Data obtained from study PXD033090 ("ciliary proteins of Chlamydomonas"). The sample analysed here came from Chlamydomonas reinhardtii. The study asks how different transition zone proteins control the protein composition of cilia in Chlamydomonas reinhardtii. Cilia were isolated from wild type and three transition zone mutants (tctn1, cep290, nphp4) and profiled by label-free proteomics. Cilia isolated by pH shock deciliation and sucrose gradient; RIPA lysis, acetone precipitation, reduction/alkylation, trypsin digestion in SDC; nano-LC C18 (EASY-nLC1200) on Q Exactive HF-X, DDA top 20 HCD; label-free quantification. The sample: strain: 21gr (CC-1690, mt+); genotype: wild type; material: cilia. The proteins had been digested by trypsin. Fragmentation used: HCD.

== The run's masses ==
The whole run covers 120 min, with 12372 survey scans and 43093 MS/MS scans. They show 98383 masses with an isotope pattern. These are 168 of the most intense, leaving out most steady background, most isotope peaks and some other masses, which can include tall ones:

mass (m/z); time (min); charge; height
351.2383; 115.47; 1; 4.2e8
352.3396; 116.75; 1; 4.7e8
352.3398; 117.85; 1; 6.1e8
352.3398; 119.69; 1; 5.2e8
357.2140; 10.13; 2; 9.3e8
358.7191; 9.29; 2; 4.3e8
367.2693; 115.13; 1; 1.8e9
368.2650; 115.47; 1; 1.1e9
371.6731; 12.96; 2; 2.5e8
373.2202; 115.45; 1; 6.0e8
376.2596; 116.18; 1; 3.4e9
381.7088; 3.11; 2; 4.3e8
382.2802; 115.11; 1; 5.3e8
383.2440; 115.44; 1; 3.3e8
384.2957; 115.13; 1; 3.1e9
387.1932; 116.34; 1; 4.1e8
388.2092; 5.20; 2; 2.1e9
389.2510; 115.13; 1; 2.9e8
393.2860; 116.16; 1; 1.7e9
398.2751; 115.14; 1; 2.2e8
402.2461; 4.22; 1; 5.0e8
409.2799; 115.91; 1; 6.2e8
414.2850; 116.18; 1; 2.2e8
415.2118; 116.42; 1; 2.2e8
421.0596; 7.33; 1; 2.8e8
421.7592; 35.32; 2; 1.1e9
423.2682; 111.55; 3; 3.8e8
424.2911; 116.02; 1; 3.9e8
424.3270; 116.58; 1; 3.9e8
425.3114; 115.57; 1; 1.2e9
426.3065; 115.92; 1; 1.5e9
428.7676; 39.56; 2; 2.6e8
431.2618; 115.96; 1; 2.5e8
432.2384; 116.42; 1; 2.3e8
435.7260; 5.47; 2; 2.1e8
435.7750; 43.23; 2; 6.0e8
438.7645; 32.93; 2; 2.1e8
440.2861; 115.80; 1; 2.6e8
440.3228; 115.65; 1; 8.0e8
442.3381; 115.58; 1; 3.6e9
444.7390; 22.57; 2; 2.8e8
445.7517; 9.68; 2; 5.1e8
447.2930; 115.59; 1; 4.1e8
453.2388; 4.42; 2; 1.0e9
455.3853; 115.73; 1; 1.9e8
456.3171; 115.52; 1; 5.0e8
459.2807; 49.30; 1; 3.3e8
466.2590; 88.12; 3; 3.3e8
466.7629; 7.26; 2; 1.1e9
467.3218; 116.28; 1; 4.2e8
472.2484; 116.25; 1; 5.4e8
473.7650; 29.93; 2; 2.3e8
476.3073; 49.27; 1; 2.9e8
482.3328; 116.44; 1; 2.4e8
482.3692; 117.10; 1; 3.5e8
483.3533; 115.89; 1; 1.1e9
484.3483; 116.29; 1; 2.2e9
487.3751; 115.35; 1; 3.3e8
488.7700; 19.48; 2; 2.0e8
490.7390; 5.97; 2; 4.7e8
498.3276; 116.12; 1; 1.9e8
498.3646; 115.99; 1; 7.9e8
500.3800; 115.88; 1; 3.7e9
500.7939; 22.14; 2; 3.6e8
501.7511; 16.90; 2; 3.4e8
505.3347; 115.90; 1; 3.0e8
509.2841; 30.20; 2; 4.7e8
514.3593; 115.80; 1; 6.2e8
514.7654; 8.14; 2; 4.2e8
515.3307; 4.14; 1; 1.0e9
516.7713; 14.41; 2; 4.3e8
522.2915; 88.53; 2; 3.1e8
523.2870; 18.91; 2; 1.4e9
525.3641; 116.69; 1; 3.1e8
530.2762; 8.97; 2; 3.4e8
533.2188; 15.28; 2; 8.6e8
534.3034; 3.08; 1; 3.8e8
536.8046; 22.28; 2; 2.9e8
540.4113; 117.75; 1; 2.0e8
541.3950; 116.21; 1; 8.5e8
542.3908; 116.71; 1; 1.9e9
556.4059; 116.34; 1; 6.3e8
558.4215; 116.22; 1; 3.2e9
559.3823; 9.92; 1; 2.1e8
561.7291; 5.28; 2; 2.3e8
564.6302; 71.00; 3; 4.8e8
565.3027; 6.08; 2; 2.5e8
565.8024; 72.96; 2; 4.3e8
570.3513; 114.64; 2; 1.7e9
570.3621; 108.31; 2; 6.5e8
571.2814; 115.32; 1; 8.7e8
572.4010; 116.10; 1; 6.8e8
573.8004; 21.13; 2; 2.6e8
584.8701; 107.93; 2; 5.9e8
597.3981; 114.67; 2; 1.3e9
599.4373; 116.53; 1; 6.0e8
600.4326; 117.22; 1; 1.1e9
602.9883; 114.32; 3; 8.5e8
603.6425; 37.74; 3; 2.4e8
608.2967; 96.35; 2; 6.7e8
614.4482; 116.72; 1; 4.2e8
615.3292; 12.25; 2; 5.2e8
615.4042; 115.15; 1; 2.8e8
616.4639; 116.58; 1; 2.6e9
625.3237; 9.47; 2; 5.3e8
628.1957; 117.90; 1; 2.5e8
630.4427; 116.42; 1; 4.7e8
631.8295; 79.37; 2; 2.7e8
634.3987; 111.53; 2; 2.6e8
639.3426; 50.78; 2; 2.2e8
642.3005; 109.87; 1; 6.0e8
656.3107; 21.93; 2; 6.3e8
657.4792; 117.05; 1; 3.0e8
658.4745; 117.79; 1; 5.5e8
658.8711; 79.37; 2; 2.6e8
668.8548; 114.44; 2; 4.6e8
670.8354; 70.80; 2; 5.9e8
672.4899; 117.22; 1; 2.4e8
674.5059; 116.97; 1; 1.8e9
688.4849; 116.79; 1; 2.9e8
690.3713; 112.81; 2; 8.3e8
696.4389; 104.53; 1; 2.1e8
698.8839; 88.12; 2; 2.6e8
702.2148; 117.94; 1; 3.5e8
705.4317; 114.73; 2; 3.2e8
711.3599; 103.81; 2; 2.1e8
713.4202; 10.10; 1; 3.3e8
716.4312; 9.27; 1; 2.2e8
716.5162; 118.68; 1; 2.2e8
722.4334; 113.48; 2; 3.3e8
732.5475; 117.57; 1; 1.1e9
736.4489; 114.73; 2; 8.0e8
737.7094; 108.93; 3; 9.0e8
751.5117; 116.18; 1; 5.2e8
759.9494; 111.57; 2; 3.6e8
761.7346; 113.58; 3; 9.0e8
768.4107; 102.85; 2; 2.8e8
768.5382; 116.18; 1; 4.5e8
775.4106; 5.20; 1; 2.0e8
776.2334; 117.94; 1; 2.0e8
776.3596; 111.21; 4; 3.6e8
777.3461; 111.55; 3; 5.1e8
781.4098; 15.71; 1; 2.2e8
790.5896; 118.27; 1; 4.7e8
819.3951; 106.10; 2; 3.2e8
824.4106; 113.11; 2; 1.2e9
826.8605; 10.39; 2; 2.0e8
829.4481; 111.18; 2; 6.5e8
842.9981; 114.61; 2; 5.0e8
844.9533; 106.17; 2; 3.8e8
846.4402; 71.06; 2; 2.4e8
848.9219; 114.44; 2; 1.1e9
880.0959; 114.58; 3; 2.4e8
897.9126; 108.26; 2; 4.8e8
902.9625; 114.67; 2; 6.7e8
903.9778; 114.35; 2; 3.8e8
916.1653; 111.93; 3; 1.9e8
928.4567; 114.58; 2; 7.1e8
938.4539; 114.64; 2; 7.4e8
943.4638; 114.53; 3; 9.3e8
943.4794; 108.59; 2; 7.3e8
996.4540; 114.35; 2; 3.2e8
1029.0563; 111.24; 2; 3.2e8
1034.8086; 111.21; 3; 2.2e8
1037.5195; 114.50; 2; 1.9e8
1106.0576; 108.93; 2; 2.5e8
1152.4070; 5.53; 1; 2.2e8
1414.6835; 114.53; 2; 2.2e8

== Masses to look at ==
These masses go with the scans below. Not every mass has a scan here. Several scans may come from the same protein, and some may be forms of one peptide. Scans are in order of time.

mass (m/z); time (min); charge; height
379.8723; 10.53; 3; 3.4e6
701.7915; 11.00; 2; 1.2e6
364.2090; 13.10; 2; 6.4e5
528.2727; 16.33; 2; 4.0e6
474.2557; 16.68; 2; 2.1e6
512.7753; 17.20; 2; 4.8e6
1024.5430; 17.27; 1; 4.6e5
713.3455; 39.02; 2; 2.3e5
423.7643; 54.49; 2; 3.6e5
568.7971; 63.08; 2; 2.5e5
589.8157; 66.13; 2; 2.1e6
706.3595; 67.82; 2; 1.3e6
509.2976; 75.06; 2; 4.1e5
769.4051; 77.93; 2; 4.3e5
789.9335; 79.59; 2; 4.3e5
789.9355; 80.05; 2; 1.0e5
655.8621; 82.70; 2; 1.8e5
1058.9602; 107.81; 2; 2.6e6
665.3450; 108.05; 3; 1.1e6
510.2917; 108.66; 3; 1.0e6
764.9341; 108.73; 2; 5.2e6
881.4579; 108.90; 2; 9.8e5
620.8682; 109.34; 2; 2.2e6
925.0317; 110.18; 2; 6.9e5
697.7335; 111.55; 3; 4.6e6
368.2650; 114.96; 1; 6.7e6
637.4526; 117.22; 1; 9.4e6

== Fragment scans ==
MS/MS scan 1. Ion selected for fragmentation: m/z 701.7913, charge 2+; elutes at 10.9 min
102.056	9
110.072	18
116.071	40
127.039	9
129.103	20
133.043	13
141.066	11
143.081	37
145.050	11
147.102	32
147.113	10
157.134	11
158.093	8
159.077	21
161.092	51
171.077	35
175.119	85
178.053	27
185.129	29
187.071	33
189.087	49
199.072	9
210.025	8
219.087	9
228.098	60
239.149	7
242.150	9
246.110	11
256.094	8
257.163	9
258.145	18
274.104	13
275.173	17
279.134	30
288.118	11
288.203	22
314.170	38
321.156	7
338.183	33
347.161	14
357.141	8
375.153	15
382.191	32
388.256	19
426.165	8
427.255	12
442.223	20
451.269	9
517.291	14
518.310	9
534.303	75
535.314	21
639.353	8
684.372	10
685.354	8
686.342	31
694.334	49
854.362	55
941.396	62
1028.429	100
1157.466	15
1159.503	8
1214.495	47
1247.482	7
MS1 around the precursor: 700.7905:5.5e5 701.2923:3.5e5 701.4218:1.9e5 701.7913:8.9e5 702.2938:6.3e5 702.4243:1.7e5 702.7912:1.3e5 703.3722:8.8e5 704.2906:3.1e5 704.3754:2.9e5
Fragment annotation:
* 175.119 = y1+
* 338.183 = y2+
* 534.303 = y4+
* 694.334 = y5+
* 854.362 = y6+
* 941.396 = y7+
* 1028.429 = y8+
* 1157.466 = y9+
* 1214.495 = y10+
* 189.087 = b2+
* 246.110 = b3+
* 375.153 = b4+
* 158.093 = y1-NH3+
* 321.156 = y2-NH3+
* 171.077 = b2-H2O+
* 228.098 = b3-H2O+
* 357.141 = b4-H2O+
* 161.092 = a2+
* 141.066 = internal TG-H2O
* 159.077 = internal TG
* 187.071 = internal GE
* 256.094 = internal GES-H2O
* 274.104 = internal GES
* 288.118 = internal TGE
* 102.056 = immonium E
* 133.043 = immonium C(cam)
First choice: STGESSC[Carbamidomethyl]C[Carbamidomethyl]PVYR
Confidence in the match: confident
Also possible: nothing close
Source protein: Pherophorin domain-containing protein (CHLRE_11g468800v5, A0A2K3D874)

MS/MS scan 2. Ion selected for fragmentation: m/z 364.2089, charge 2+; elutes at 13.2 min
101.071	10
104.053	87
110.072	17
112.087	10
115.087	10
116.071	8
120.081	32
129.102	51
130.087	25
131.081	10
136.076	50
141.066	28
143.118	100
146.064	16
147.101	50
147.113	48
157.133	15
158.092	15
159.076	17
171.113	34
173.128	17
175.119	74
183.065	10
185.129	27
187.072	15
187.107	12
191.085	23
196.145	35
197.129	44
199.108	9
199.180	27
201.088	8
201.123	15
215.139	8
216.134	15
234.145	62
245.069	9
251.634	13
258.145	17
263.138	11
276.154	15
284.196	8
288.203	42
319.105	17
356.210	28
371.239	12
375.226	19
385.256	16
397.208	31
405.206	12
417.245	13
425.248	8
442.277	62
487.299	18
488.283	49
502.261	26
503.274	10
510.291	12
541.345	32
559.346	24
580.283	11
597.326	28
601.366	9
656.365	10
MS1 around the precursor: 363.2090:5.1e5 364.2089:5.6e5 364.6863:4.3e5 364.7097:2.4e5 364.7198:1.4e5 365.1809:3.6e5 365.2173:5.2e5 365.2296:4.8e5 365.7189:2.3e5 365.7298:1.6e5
Fragment annotation:
* 175.119 = y1+
* 288.203 = y2+
* 385.256 = y3+
* 442.277 = y4+
* 541.345 = y5+
* 187.072 = b2+
* 158.092 = y1-NH3+
* 425.248 = y4-NH3+
* 159.076 = a2+
* 258.145 = a3+
* 112.087 = immonium R-NH3
First choice: ADVGPLR
Confidence in the match: fairly confident
Also possible: nothing close
Source protein: Uncharacterized protein (CHLRE_04g228550v5, A0A2K3DUU5)

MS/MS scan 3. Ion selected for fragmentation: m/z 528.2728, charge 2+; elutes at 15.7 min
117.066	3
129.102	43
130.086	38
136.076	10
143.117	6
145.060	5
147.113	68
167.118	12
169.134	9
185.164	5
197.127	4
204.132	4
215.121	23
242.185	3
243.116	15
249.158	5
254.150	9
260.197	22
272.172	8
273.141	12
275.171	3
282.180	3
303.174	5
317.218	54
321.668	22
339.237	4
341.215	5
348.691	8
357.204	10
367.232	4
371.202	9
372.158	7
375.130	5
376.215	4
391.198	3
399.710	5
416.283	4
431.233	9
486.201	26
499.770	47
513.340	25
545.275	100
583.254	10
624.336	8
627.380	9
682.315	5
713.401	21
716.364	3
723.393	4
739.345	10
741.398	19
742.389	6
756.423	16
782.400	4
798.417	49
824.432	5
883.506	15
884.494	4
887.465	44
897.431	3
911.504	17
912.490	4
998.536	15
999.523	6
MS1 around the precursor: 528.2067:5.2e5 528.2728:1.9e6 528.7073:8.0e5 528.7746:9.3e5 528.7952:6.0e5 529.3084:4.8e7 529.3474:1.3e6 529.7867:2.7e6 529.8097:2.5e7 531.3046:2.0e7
Fragment annotation:
* 147.113 = y1+
* 204.132 = y2+
* 275.171 = y3+
* 376.215 = y4+
* 624.336 = y6+
* 723.393 = y7+
* 145.060 = b2+
* 129.102 = y1-H2O+
* 130.086 = y1-NH3+
* 117.066 = a2+
First choice: SGSTVTFTAGK
Confidence in the match: fairly confident
Also possible: nothing close
Source protein: FAS1 domain-containing protein (CHLRE_12g492600v5, A8JDR9)

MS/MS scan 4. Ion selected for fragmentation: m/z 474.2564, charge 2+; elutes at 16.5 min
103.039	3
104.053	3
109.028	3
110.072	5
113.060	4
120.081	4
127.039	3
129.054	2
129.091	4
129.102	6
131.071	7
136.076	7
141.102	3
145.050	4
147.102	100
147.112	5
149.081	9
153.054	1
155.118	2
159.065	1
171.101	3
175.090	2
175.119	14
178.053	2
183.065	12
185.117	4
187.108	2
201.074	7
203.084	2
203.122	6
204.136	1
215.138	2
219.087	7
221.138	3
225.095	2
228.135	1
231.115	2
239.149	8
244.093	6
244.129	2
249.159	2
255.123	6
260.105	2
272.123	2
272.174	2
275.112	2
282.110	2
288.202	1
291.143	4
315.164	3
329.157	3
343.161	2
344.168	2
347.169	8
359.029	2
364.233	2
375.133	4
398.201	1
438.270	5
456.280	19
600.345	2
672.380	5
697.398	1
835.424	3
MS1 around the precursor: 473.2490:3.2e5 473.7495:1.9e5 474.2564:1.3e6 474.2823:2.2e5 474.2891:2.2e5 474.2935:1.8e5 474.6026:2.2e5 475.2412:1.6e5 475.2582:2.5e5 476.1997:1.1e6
Fragment annotation:
* 175.119 = y1+
* 288.202 = y2+
* 672.380 = y6+
* 347.169 = b3+
* 329.157 = b3-H2O+
* 120.081 = immonium F
First choice: QFAANQLR
Confidence in the match: tentative
Also possible: nothing close
Source protein: Sfi1 spindle body domain-containing protein (CHLRE_09g404500v5, A0A2K3DCL1), if the peptide is right

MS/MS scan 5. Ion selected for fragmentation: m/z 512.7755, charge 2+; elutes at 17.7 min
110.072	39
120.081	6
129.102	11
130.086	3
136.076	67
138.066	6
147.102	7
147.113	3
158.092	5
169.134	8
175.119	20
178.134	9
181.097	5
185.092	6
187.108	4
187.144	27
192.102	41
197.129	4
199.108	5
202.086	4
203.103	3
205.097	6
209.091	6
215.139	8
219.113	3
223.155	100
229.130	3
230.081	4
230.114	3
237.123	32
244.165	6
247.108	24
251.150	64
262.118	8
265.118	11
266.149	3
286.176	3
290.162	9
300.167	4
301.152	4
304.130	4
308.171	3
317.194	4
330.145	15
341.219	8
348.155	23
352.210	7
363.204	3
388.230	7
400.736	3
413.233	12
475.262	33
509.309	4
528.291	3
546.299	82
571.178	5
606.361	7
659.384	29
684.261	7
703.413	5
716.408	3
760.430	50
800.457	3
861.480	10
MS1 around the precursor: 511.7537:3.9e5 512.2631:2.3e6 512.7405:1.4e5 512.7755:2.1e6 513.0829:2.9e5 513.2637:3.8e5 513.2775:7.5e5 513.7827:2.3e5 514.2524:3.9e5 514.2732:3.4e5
Fragment annotation:
* 175.119 = y1+
* 317.194 = y3+
* 388.230 = y4+
* 475.262 = y5+
* 546.299 = y6+
* 659.384 = y7+
* 760.430 = y8+
* 861.480 = y9+
* 265.118 = b2+
* 158.092 = y1-NH3+
* 229.130 = y2-NH3+
* 300.167 = y3-NH3+
* 528.291 = y6-H2O+
* 247.108 = b2-H2O+
* 348.155 = b3-H2O+
* 237.123 = a2+
* 185.092 = internal TT-H2O
* 187.144 = internal TI-CO
* 197.129 = internal TI-H2O
* 203.103 = internal TT
* 215.139 = internal TI
* 230.114 = internal ASA
* 286.176 = internal TIA
* 301.152 = internal ASAA
* 136.076 = immonium Y
First choice: YTTIASAAAR
Confidence in the match: confident
Also possible: nothing close
Source protein: FAS1 domain-containing protein (CHLRE_12g492600v5, A8JDR9)

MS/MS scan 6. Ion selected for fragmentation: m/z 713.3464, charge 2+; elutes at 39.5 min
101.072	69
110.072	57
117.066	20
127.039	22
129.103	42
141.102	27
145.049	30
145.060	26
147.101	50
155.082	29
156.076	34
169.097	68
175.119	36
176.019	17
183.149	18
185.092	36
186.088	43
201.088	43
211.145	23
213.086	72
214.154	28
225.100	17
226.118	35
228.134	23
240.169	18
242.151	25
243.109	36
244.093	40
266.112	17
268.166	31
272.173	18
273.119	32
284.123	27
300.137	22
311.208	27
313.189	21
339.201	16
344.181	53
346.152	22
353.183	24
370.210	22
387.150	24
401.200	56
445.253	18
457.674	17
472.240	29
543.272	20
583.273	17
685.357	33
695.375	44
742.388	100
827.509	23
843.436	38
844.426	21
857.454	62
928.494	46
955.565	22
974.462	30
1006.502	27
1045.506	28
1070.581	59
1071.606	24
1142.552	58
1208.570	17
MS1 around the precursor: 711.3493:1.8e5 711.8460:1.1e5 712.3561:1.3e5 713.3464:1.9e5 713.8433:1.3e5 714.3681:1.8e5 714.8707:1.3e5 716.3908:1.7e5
Fragment annotation:
* 175.119 = y1+
* 445.253 = y5+
* 742.388 = y8+
* 843.436 = y9+
* 974.462 = y10+
* 1045.506 = y11+
* 1142.552 = y12+
* 213.086 = b2+
* 284.123 = b3+
* 266.112 = b3-H2O+
* 185.092 = a2+
* 300.137 = internal PAM
First choice: DPAPAMTPAEAGAAR
Confidence in the match: confident
Also possible: nothing close
Source protein: Uncharacterized protein (CHLRE_04g228550v5, A0A2K3DUU5)

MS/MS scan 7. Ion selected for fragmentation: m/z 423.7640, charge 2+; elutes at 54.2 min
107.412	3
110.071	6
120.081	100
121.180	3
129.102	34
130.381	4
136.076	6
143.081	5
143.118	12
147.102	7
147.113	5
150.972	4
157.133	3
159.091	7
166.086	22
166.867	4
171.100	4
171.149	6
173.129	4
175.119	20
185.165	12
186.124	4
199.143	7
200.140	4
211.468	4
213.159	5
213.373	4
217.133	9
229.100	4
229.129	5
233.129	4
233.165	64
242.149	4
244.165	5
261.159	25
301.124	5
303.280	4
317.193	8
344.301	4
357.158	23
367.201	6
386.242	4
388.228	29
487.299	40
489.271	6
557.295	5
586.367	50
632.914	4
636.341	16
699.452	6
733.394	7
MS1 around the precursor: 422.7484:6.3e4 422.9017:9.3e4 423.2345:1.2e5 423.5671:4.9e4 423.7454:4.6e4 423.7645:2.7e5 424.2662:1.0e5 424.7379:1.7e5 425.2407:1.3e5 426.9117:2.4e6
Fragment annotation:
* 175.119 = y1+
* 317.193 = y3+
* 388.228 = y4+
* 487.299 = y5+
* 586.367 = y6+
* 699.452 = y7+
* 261.159 = b2+
* 229.129 = y2-NH3+
* 233.165 = a2+
* 143.081 = internal AA
* 171.149 = internal VV-CO
* 185.165 = internal LV-CO
* 199.143 = internal VV
* 213.159 = internal LV
* 242.149 = internal VAA
* 120.081 = immonium F
First choice: FLVVAAAR
Confidence in the match: confident
Also possible: nothing close
Source protein: Uncharacterized protein (CHLRE_04g228550v5, A0A2K3DUU5)

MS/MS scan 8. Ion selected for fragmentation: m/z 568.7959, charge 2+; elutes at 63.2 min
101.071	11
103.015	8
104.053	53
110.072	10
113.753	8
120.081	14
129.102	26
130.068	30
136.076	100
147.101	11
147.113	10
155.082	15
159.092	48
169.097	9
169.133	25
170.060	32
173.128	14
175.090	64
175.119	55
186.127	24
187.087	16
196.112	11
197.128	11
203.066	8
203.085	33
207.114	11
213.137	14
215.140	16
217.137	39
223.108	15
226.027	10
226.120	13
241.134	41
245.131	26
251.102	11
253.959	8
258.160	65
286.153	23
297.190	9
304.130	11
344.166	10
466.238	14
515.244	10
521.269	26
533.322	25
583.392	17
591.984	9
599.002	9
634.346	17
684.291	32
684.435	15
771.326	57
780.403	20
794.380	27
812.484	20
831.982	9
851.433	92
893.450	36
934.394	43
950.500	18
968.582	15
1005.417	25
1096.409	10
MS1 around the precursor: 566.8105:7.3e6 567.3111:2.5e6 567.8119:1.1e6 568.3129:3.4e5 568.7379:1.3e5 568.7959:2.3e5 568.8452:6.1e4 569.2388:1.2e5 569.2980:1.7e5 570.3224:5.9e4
Fragment annotation:
* 175.119 = y1+
* 466.238 = y4+
* 780.403 = y7+
* 851.433 = y8+
* 950.500 = y9+
* 286.153 = b2+
* 258.160 = a2+
* 136.076 = immonium Y
* 159.092 = immonium W
First choice: WVASNLYAGR
Confidence in the match: confident
Also possible: nothing close
Source protein: Flagellar associated protein (CHLRE_11g467531v5, A0A2K3D764)

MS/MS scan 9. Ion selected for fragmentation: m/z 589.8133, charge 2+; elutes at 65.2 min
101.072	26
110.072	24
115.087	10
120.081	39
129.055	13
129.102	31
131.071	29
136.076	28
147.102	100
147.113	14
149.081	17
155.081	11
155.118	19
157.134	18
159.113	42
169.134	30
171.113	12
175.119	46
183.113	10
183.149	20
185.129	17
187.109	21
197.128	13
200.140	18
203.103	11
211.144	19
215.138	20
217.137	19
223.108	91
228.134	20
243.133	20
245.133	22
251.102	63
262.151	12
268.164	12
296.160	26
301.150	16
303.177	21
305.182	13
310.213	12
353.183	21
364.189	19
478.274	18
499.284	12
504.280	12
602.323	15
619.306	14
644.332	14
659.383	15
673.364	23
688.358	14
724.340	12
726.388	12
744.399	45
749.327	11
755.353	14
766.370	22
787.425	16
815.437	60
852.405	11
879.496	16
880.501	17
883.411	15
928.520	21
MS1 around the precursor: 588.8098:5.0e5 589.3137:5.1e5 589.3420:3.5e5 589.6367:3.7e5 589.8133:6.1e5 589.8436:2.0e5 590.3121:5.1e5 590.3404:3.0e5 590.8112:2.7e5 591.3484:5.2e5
Fragment annotation:
* 175.119 = y1+
* 602.323 = y5+
* 673.364 = y6+
* 744.399 = y7+
* 815.437 = y8+
* 928.520 = y9+
* 251.102 = b2+
* 364.189 = b3+
* 726.388 = y7-H2O+
* 223.108 = a2+
* 136.076 = immonium Y
First choice: SYLAAANEALR
Confidence in the match: confident
Also possible: nothing close
Source protein: Uncharacterized protein (CHLRE_04g228550v5, A0A2K3DUU5)

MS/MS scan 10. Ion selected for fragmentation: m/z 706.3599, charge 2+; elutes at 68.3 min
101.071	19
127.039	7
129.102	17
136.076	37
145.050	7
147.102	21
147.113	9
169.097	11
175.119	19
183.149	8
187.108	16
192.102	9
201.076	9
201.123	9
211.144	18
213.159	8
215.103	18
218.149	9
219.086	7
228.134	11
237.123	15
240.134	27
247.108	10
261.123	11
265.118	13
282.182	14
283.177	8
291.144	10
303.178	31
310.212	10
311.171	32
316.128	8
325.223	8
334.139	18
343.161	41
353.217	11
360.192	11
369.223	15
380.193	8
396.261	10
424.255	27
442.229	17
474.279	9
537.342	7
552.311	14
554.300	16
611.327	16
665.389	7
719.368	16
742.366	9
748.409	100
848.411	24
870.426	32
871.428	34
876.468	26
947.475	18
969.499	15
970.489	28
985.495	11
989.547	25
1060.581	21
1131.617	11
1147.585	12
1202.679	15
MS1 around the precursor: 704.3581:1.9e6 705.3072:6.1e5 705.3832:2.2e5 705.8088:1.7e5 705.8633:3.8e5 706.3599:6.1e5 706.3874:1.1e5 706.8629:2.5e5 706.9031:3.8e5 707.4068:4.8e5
Fragment annotation:
* 175.119 = y1+
* 303.178 = y2+
* 719.368 = y6+
* 360.192 = y6++
* 848.411 = y7+
* 947.475 = y8+
* 1060.581 = y9+
* 1147.585 = y10+
* 265.118 = b2+
* 247.108 = b2-H2O+
* 334.139 = b3-H2O+
* 237.123 = a2+
* 101.071 = immonium Q
* 136.076 = immonium Y
First choice: YTSLVESTIDQR
Confidence in the match: confident
Also possible: nothing close
Source protein: ADP-ribosylation factor-like protein 2-binding protein (CHLRE_19g751247v5, A0A2K3CNH1)
Probable co-eluting peptide: LPAAALQPGPQPPR, charge 2, m/z 706.91; its peaks: b2+ 211.144, b3+ 282.182, b4+ 353.217, y3+ 369.223, b5+ 424.255, b6+ 537.342, y7+ 748.409, y8+ 876.468, y9+ 989.547

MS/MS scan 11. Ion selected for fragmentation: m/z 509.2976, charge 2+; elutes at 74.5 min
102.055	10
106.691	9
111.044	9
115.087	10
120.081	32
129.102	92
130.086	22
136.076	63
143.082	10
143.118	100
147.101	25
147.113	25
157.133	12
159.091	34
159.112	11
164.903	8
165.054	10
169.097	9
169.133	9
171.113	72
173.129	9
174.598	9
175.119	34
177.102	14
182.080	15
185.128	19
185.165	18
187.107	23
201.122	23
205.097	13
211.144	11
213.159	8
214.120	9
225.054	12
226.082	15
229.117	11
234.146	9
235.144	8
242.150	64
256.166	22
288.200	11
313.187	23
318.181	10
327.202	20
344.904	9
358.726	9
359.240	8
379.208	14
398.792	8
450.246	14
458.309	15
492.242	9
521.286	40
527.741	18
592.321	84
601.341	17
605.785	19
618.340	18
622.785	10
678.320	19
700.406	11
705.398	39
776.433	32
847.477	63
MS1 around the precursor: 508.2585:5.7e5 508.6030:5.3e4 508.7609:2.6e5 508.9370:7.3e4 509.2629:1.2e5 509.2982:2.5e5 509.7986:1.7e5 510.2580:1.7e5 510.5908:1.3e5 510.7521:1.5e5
Fragment annotation:
* 175.119 = y1+
* 379.208 = y3+
* 450.246 = y4+
* 521.286 = y5+
* 592.321 = y6+
* 705.398 = y7+
* 847.477 = y9+
* 171.113 = b2+
* 242.150 = b3+
* 313.187 = b4+
* 143.118 = a2+
* 115.087 = internal AA-CO
* 143.082 = internal AA
* 157.133 = internal AL-CO
* 177.102 = internal GF-CO
* 185.128 = internal AL
* 205.097 = internal GF
* 214.120 = internal AAA
* 256.166 = internal AAL
* 327.202 = internal AALA
* 120.081 = immonium F
First choice: AVAALAAAGFR
Confidence in the match: confident
Also possible: nothing close
Source protein: Uncharacterized protein (CHLRE_04g228550v5, A0A2K3DUU5)

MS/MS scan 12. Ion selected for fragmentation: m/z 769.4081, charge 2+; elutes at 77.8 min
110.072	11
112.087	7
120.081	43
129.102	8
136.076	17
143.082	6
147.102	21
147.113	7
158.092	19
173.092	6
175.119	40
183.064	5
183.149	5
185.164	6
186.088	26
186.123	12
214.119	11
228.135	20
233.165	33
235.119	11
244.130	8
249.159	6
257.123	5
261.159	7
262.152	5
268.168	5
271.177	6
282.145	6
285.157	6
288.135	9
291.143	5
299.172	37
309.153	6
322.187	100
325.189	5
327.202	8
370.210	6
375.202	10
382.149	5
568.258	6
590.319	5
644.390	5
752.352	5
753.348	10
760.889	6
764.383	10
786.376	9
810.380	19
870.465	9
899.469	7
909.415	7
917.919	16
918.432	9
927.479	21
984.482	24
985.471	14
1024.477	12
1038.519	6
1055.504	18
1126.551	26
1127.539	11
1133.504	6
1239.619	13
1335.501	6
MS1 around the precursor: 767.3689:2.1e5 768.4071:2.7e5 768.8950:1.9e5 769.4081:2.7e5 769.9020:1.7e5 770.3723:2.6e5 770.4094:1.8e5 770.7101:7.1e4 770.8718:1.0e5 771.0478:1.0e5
Fragment annotation:
* 175.119 = y1+
* 262.152 = y2+
* 590.319 = y5+
* 764.383 = y7+
* 984.482 = y9+
* 1055.504 = y10+
* 1126.551 = y11+
* 1239.619 = y12+
* 186.088 = b2+
* 299.172 = b3+
* 282.145 = b3-NH3+
* 158.092 = a2+
* 271.177 = a3+
* 760.889 = parent-NH3++
* 112.087 = immonium R-NH3
* 136.076 = immonium Y
First choice: NALLAAGYSSSQLSR
Confidence in the match: fairly confident
Also possible: nothing close
Source protein: Uncharacterized protein (CHLRE_04g228550v5, A0A2K3DUU5)

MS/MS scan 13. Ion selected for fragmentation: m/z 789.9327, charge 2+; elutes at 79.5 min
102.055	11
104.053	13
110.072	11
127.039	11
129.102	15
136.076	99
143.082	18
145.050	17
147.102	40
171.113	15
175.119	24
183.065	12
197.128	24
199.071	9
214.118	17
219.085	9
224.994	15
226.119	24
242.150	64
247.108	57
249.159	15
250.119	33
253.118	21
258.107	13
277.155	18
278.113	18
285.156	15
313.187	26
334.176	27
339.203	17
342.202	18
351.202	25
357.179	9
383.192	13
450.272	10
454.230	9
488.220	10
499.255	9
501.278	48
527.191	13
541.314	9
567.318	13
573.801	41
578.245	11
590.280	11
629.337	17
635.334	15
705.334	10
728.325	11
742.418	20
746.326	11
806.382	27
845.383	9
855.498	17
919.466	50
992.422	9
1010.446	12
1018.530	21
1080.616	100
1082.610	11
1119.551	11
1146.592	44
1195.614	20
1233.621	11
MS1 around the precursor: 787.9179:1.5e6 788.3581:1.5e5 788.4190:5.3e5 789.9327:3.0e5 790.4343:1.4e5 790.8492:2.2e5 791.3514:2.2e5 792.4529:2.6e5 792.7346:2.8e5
Fragment annotation:
* 175.119 = y1+
* 501.278 = y5+
* 629.337 = y6+
* 742.418 = y7+
* 855.498 = y8+
* 1080.616 = y10+
* 143.082 = b2+
* 242.150 = b3+
* 313.187 = b4+
* 499.255 = b6+
* 258.107 = internal AAD
* 339.203 = internal PQL
* 357.179 = internal VAAD
* 454.230 = internal DPQL
First choice: AAVAADPQLLQPTGAR
Confidence in the match: confident
Also possible: nothing close
Source protein: Cyclic nucleotide-binding domain-containing protein (CHLRE_12g540050v5, A0A2K3D6Y9)

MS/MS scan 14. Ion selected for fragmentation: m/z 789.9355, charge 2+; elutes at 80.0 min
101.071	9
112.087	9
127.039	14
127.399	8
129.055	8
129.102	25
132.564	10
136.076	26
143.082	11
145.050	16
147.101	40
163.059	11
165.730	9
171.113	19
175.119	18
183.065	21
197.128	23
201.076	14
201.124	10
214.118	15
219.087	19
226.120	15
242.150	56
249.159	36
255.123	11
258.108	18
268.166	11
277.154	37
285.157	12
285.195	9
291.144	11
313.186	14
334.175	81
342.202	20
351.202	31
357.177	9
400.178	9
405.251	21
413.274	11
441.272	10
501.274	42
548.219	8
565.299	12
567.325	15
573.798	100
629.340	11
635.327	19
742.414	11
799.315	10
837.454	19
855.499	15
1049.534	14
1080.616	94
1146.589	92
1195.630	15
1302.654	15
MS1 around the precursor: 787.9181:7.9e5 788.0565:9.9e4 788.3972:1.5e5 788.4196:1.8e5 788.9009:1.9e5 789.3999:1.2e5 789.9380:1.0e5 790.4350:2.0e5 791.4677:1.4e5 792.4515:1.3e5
Same precursor as scan 13. Shared peaks include that scan's b3+, b4+, y1+, y5+, y6+, y7+, y8+ and y10+.
Fragment annotation:
* 175.119 = y1+
* 501.274 = y5+
* 629.340 = y6+
* 742.414 = y7+
* 855.499 = y8+
* 1080.616 = y10+
* 1195.630 = y11+
* 143.082 = b2+
* 242.150 = b3+
* 313.186 = b4+
* 837.454 = b9+
* 285.195 = a4+
* 258.108 = internal AAD
* 357.177 = internal VAAD
* 101.071 = immonium Q
* 112.087 = immonium R-NH3
First choice: AAVAADPQLLQPTGAR
Confidence in the match: confident
Also possible: nothing close
Source protein: Cyclic nucleotide-binding domain-containing protein (CHLRE_12g540050v5, A0A2K3D6Y9)

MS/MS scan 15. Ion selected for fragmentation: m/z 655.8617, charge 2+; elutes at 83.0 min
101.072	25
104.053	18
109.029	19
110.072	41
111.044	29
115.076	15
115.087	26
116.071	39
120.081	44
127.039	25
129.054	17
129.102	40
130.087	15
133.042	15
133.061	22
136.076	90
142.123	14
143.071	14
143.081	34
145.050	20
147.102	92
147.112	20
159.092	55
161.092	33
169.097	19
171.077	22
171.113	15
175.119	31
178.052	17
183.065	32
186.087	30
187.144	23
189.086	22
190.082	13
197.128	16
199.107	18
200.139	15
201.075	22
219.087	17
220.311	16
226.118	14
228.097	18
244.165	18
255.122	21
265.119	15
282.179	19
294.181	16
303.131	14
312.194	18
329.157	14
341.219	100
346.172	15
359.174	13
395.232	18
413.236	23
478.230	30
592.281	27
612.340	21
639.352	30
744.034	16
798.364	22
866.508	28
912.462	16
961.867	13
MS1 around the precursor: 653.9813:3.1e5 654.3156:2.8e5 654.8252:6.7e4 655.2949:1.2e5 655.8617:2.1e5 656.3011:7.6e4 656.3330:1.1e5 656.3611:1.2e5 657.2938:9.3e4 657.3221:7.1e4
Fragment annotation:
* 147.112 = y1+
* 244.165 = y2+
* 341.219 = y3+
* 866.508 = y8+
* 612.340 = y13++
* 189.086 = b2+
* 303.131 = b4+
* 129.102 = y1-H2O+
* 130.087 = y1-NH3+
* 171.077 = b2-H2O+
* 228.097 = b3-H2O+
* 161.092 = a2+
* 186.087 = internal GGA
* 282.179 = internal PAI
* 104.053 = immonium M
First choice: STGGAAPAIMLPPK
Confidence in the match: leaning
Also possible: nothing close
Source protein: Uncharacterized protein (CHLRE_04g228550v5, A0A2K3DUU5), if the peptide is right

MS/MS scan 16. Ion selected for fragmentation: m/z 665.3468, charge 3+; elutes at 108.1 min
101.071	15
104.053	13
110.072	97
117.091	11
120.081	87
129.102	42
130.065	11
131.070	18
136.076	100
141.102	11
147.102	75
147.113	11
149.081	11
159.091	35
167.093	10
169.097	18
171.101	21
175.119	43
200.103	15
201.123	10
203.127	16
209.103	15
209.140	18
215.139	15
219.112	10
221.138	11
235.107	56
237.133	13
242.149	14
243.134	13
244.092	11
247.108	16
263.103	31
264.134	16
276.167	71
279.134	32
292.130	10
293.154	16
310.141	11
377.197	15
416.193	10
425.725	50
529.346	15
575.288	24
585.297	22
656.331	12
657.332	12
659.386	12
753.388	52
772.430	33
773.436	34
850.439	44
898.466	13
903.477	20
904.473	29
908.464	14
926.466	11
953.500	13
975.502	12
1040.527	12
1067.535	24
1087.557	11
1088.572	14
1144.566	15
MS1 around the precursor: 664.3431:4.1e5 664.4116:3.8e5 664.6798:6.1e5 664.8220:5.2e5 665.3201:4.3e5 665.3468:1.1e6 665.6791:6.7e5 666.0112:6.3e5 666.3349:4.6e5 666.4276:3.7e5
Fragment annotation:
* 175.119 = y1+
* 276.167 = y2+
* 585.297 = y5+
* 293.154 = y5++
* 656.331 = y6+
* 753.388 = y7+
* 377.197 = y7++
* 850.439 = y8+
* 425.725 = y8++
* 926.466 = b9+
* 1144.566 = b11+
* 903.477 = y9-H2O+
* 908.464 = b9-H2O+
* 310.141 = internal PPD
* 110.072 = immonium H
* 120.081 = immonium F
First choice: LIGHPSSFSFAPPAPPDTR
Confidence in the match: fairly confident
Also possible: nothing close
Source protein: Uncharacterized protein (CHLRE_04g228550v5, A0A2K3DUU5)

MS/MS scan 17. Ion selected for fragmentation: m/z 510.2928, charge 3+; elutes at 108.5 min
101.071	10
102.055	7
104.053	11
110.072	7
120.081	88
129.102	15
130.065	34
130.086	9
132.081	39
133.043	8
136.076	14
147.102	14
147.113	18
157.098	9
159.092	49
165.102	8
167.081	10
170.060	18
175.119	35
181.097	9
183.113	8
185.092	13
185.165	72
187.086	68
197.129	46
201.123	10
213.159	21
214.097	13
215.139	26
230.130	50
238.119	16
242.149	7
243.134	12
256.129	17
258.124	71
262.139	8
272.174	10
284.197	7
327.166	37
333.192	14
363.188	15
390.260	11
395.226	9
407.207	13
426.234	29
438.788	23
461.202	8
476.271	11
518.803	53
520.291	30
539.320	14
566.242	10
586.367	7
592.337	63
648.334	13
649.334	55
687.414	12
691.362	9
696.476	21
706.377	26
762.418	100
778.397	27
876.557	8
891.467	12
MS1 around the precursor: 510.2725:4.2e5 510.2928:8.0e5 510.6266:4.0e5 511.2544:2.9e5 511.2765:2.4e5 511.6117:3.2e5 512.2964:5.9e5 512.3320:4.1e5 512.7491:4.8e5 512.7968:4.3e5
Fragment annotation:
* 147.113 = y1+
* 262.139 = y2+
* 363.188 = y3+
* 476.271 = y4+
* 691.362 = y6+
* 778.397 = y7+
* 891.467 = y8+
* 213.159 = b2+
* 539.320 = b6+
* 129.102 = y1-H2O+
* 130.086 = y1-NH3+
* 230.130 = y4-NH3++
* 185.165 = a2+
* 101.071 = immonium Q
First choice: VIPSAAVLSSQLTDK
Confidence in the match: confident
Also possible: nothing close
Source protein: FAS1 domain-containing protein (CHLRE_12g492600v5, A8JDR9)

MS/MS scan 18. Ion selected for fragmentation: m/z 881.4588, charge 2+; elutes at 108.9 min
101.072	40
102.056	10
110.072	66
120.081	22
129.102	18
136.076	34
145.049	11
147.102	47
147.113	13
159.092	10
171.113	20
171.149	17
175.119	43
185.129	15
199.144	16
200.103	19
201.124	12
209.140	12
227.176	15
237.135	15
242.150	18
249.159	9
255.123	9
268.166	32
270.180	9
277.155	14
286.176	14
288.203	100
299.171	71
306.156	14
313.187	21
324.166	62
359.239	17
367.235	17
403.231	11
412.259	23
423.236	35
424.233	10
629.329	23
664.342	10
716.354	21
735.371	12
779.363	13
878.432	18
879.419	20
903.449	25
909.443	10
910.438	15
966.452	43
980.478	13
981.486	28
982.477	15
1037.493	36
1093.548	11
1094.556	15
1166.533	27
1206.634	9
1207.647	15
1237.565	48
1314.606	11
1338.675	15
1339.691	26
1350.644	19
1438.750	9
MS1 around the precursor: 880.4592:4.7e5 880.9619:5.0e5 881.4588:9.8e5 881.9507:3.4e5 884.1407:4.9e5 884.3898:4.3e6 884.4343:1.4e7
Fragment annotation:
* 175.119 = y1+
* 288.203 = y2+
* 403.231 = y3+
* 629.329 = y5+
* 716.354 = y6+
* 879.419 = y7+
* 966.452 = y8+
* 1037.493 = y9+
* 1166.533 = y10+
* 1237.565 = y11+
* 1350.644 = y12+
* 171.113 = b2+
* 299.171 = b3+
* 412.259 = b4+
* 313.187 = internal AQL
* 101.072 = immonium Q
* 102.056 = immonium E
* 136.076 = immonium Y
First choice: VAQLLAEASYSPEDIR
Confidence in the match: confident
Also possible: nothing close
Source protein: Uncharacterized protein (CHLRE_04g228550v5, A0A2K3DUU5)

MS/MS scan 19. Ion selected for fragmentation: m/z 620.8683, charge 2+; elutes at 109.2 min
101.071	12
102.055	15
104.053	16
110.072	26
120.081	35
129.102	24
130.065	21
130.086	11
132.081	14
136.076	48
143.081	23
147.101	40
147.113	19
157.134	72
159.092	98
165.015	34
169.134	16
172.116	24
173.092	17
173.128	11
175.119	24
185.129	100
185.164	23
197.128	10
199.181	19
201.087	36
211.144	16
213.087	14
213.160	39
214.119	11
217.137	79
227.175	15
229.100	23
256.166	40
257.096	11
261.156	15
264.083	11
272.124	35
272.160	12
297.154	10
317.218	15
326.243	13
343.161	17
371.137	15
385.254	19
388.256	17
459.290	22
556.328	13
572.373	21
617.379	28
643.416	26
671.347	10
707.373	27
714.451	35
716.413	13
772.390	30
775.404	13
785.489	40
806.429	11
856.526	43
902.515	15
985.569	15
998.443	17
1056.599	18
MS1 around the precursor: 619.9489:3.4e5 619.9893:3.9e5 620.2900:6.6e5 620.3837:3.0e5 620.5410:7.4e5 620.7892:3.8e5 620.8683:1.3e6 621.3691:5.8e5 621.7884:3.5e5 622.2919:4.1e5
Fragment annotation:
* 147.113 = y1+
* 317.218 = y3+
* 388.256 = y4+
* 459.290 = y5+
* 572.373 = y6+
* 643.416 = y7+
* 714.451 = y8+
* 785.489 = y9+
* 856.526 = y10+
* 985.569 = y11+
* 1056.599 = y12+
* 185.129 = b2+
* 256.166 = b3+
* 129.102 = y1-H2O+
* 130.086 = y1-NH3+
* 157.134 = a2+
* 214.119 = internal AAA
* 272.124 = internal AAE
* 343.161 = internal AAEA
* 102.055 = immonium E
First choice: LAAEAAAALAAGLK
Confidence in the match: confident
Also possible: nothing close
Source protein: Uncharacterized protein (CHLRE_04g228550v5, A0A2K3DUU5)

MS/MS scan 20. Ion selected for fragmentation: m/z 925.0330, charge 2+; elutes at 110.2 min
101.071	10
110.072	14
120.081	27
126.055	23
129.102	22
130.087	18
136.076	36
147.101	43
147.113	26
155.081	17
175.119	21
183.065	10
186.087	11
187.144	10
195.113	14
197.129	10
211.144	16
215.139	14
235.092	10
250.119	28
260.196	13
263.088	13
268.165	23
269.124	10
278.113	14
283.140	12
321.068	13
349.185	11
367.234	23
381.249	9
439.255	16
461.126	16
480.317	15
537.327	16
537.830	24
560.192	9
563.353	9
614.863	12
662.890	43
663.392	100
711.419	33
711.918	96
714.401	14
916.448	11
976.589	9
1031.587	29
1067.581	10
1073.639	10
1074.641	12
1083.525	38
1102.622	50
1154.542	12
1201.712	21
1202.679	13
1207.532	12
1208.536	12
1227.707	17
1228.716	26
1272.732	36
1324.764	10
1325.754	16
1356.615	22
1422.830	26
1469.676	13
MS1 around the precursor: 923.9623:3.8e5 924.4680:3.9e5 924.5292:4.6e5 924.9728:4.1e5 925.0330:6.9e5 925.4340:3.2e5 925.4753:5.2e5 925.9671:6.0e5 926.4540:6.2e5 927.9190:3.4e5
Fragment annotation:
* 175.119 = y1+
* 976.589 = y9+
* 1073.639 = y10+
* 537.327 = y10++
* 1227.707 = y12+
* 1324.764 = y13+
* 662.890 = y13++
* 711.419 = y14++
* 186.087 = b2+
* 101.071 = immonium Q
* 537.830 = y10++ iso1
* 663.392 = y13++ iso1
* 711.918 = y14++ iso1
* 1074.641 = y10+ iso1
* 1228.716 = y12+ iso1
First choice: GQIGAPPPGPPPPVVAQLR via the M+1 peak
Confidence in the match: fairly confident
Also possible: nothing close
Source protein: Uncharacterized protein (CHLRE_04g228550v5, A0A2K3DUU5)

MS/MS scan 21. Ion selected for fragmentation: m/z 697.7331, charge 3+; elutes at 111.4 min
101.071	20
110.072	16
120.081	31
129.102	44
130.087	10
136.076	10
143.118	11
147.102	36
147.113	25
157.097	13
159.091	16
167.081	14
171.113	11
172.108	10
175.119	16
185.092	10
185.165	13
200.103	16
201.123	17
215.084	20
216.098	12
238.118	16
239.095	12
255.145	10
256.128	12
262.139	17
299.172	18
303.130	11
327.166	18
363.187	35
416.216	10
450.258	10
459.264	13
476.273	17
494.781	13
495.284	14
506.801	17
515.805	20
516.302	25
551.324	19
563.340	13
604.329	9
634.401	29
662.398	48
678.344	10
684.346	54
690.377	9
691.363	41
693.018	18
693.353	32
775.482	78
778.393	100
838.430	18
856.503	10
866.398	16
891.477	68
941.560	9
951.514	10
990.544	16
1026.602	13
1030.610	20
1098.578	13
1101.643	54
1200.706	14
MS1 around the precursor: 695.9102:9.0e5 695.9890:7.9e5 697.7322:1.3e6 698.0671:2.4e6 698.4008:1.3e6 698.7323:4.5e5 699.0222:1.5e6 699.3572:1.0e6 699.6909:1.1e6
Compared with scan 17, the neutral mass is about 562.32 Da heavier. Shared peaks include that scan's y1+, y2+, y3+, y4+, y6+, y7+ and y8+. Moved by the same mass: scan 17's b2+ to 775.482 (b7+ here), b6+ to 1101.643 (b11+ here).
Fragment annotation:
* 147.113 = y1+
* 262.139 = y2+
* 363.187 = y3+
* 476.273 = y4+
* 604.329 = y5+
* 691.363 = y6+
* 778.393 = y7+
* 891.477 = y8+
* 990.544 = y9+
* 662.398 = b6+
* 775.482 = b7+
* 1030.610 = b10+
* 515.805 = b10++
* 1101.643 = b11+
* 551.324 = b11++
* 1200.706 = b12+
* 129.102 = y1-H2O+
* 130.087 = y1-NH3+
* 941.560 = b9-H2O+
* 506.801 = b10-H2O++
* 634.401 = a6+
* 143.118 = internal AV-CO
* 157.097 = internal PS-CO
* 167.081 = internal PS-H2O
* 171.113 = internal AV
* 172.108 = internal QA-CO
* 185.092 = internal PS
* 200.103 = internal QA
* 201.123 = internal LS
* 216.098 = internal SQ
* 238.118 = internal PSA-H2O
* 256.128 = internal PSA
* 303.130 = internal SSQ
* 327.166 = internal PSAA
* 416.216 = internal LSSQ
* 101.071 = immonium Q
* 110.072 = immonium H
* 516.302 = b10++ iso1
First choice: ILQAHVIPSAAVLSSQLTDK
Confidence in the match: confident
Also possible: nothing close
Source protein: FAS1 domain-containing protein (CHLRE_12g492600v5, A8JDR9)

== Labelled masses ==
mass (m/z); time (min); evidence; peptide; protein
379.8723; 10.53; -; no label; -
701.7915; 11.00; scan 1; STGESSC[Carbamidomethyl]C[Carbamidomethyl]PVYR; Pherophorin domain-containing protein (A0A2K3D874)
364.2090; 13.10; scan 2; ADVGPLR; Uncharacterized protein (A0A2K3DUU5)
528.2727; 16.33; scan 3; SGSTVTFTAGK; FAS1 domain-containing protein (A8JDR9)
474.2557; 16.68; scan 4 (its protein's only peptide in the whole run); QFAANQLR (only a guess); Sfi1 spindle body domain-containing protein (A0A2K3DCL1), if the peptide is right (rests on one peptide)
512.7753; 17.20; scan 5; YTTIASAAAR; FAS1 domain-containing protein (A8JDR9)
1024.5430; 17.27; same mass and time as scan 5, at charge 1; YTTIASAAAR; FAS1 domain-containing protein (A8JDR9)
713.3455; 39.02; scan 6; DPAPAMTPAEAGAAR; Uncharacterized protein (A0A2K3DUU5)
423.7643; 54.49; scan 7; FLVVAAAR; Uncharacterized protein (A0A2K3DUU5)
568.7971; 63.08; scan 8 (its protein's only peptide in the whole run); WVASNLYAGR; Flagellar associated protein (A0A2K3D764) (rests on one peptide)
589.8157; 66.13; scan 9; SYLAAANEALR; Uncharacterized protein (A0A2K3DUU5)
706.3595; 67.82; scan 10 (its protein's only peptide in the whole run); YTSLVESTIDQR; ADP-ribosylation factor-like protein 2-binding protein (A0A2K3CNH1) (rests on one peptide)
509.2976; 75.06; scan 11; AVAALAAAGFR; Uncharacterized protein (A0A2K3DUU5)
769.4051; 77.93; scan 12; NALLAAGYSSSQLSR; Uncharacterized protein (A0A2K3DUU5)
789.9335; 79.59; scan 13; AAVAADPQLLQPTGAR; Cyclic nucleotide-binding domain-containing protein (A0A2K3D6Y9)
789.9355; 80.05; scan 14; AAVAADPQLLQPTGAR; Cyclic nucleotide-binding domain-containing protein (A0A2K3D6Y9)
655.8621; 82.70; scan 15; STGGAAPAIMLPPK (uncertain); Uncharacterized protein (A0A2K3DUU5), if the peptide is right
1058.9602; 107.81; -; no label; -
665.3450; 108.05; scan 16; LIGHPSSFSFAPPAPPDTR; Uncharacterized protein (A0A2K3DUU5)
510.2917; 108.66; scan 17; VIPSAAVLSSQLTDK; FAS1 domain-containing protein (A8JDR9)
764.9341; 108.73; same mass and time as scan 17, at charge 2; VIPSAAVLSSQLTDK; FAS1 domain-containing protein (A8JDR9)
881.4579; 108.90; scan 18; VAQLLAEASYSPEDIR; Uncharacterized protein (A0A2K3DUU5)
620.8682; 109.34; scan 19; LAAEAAAALAAGLK; Uncharacterized protein (A0A2K3DUU5)
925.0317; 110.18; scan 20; GQIGAPPPGPPPPVVAQLR via the M+1 peak; Uncharacterized protein (A0A2K3DUU5)
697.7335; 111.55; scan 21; ILQAHVIPSAAVLSSQLTDK; FAS1 domain-containing protein (A8JDR9)
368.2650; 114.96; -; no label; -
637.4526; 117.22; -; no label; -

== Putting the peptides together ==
- Scans 2, 6, 7, 9, 11, 12, 16, 18, 19 and 20: 10 peptides of Uncharacterized protein (CHLRE_04g228550v5, A0A2K3DUU5). These scans cover residues 166-176, 449-462, 564-582, 1237-1247, 1259-1273, 2330-2344, 2355-2361, 2450-2468, 2631-2646 and 3124-3131 of its 3679 residues. Scan 15 may belong here too.
- Scans 3, 5, 17 and 21: 4 peptides of FAS1 domain-containing protein (CHLRE_12g492600v5, A8JDR9). These scans cover residues 171-180, 392-411 and 427-437 of its 521 residues.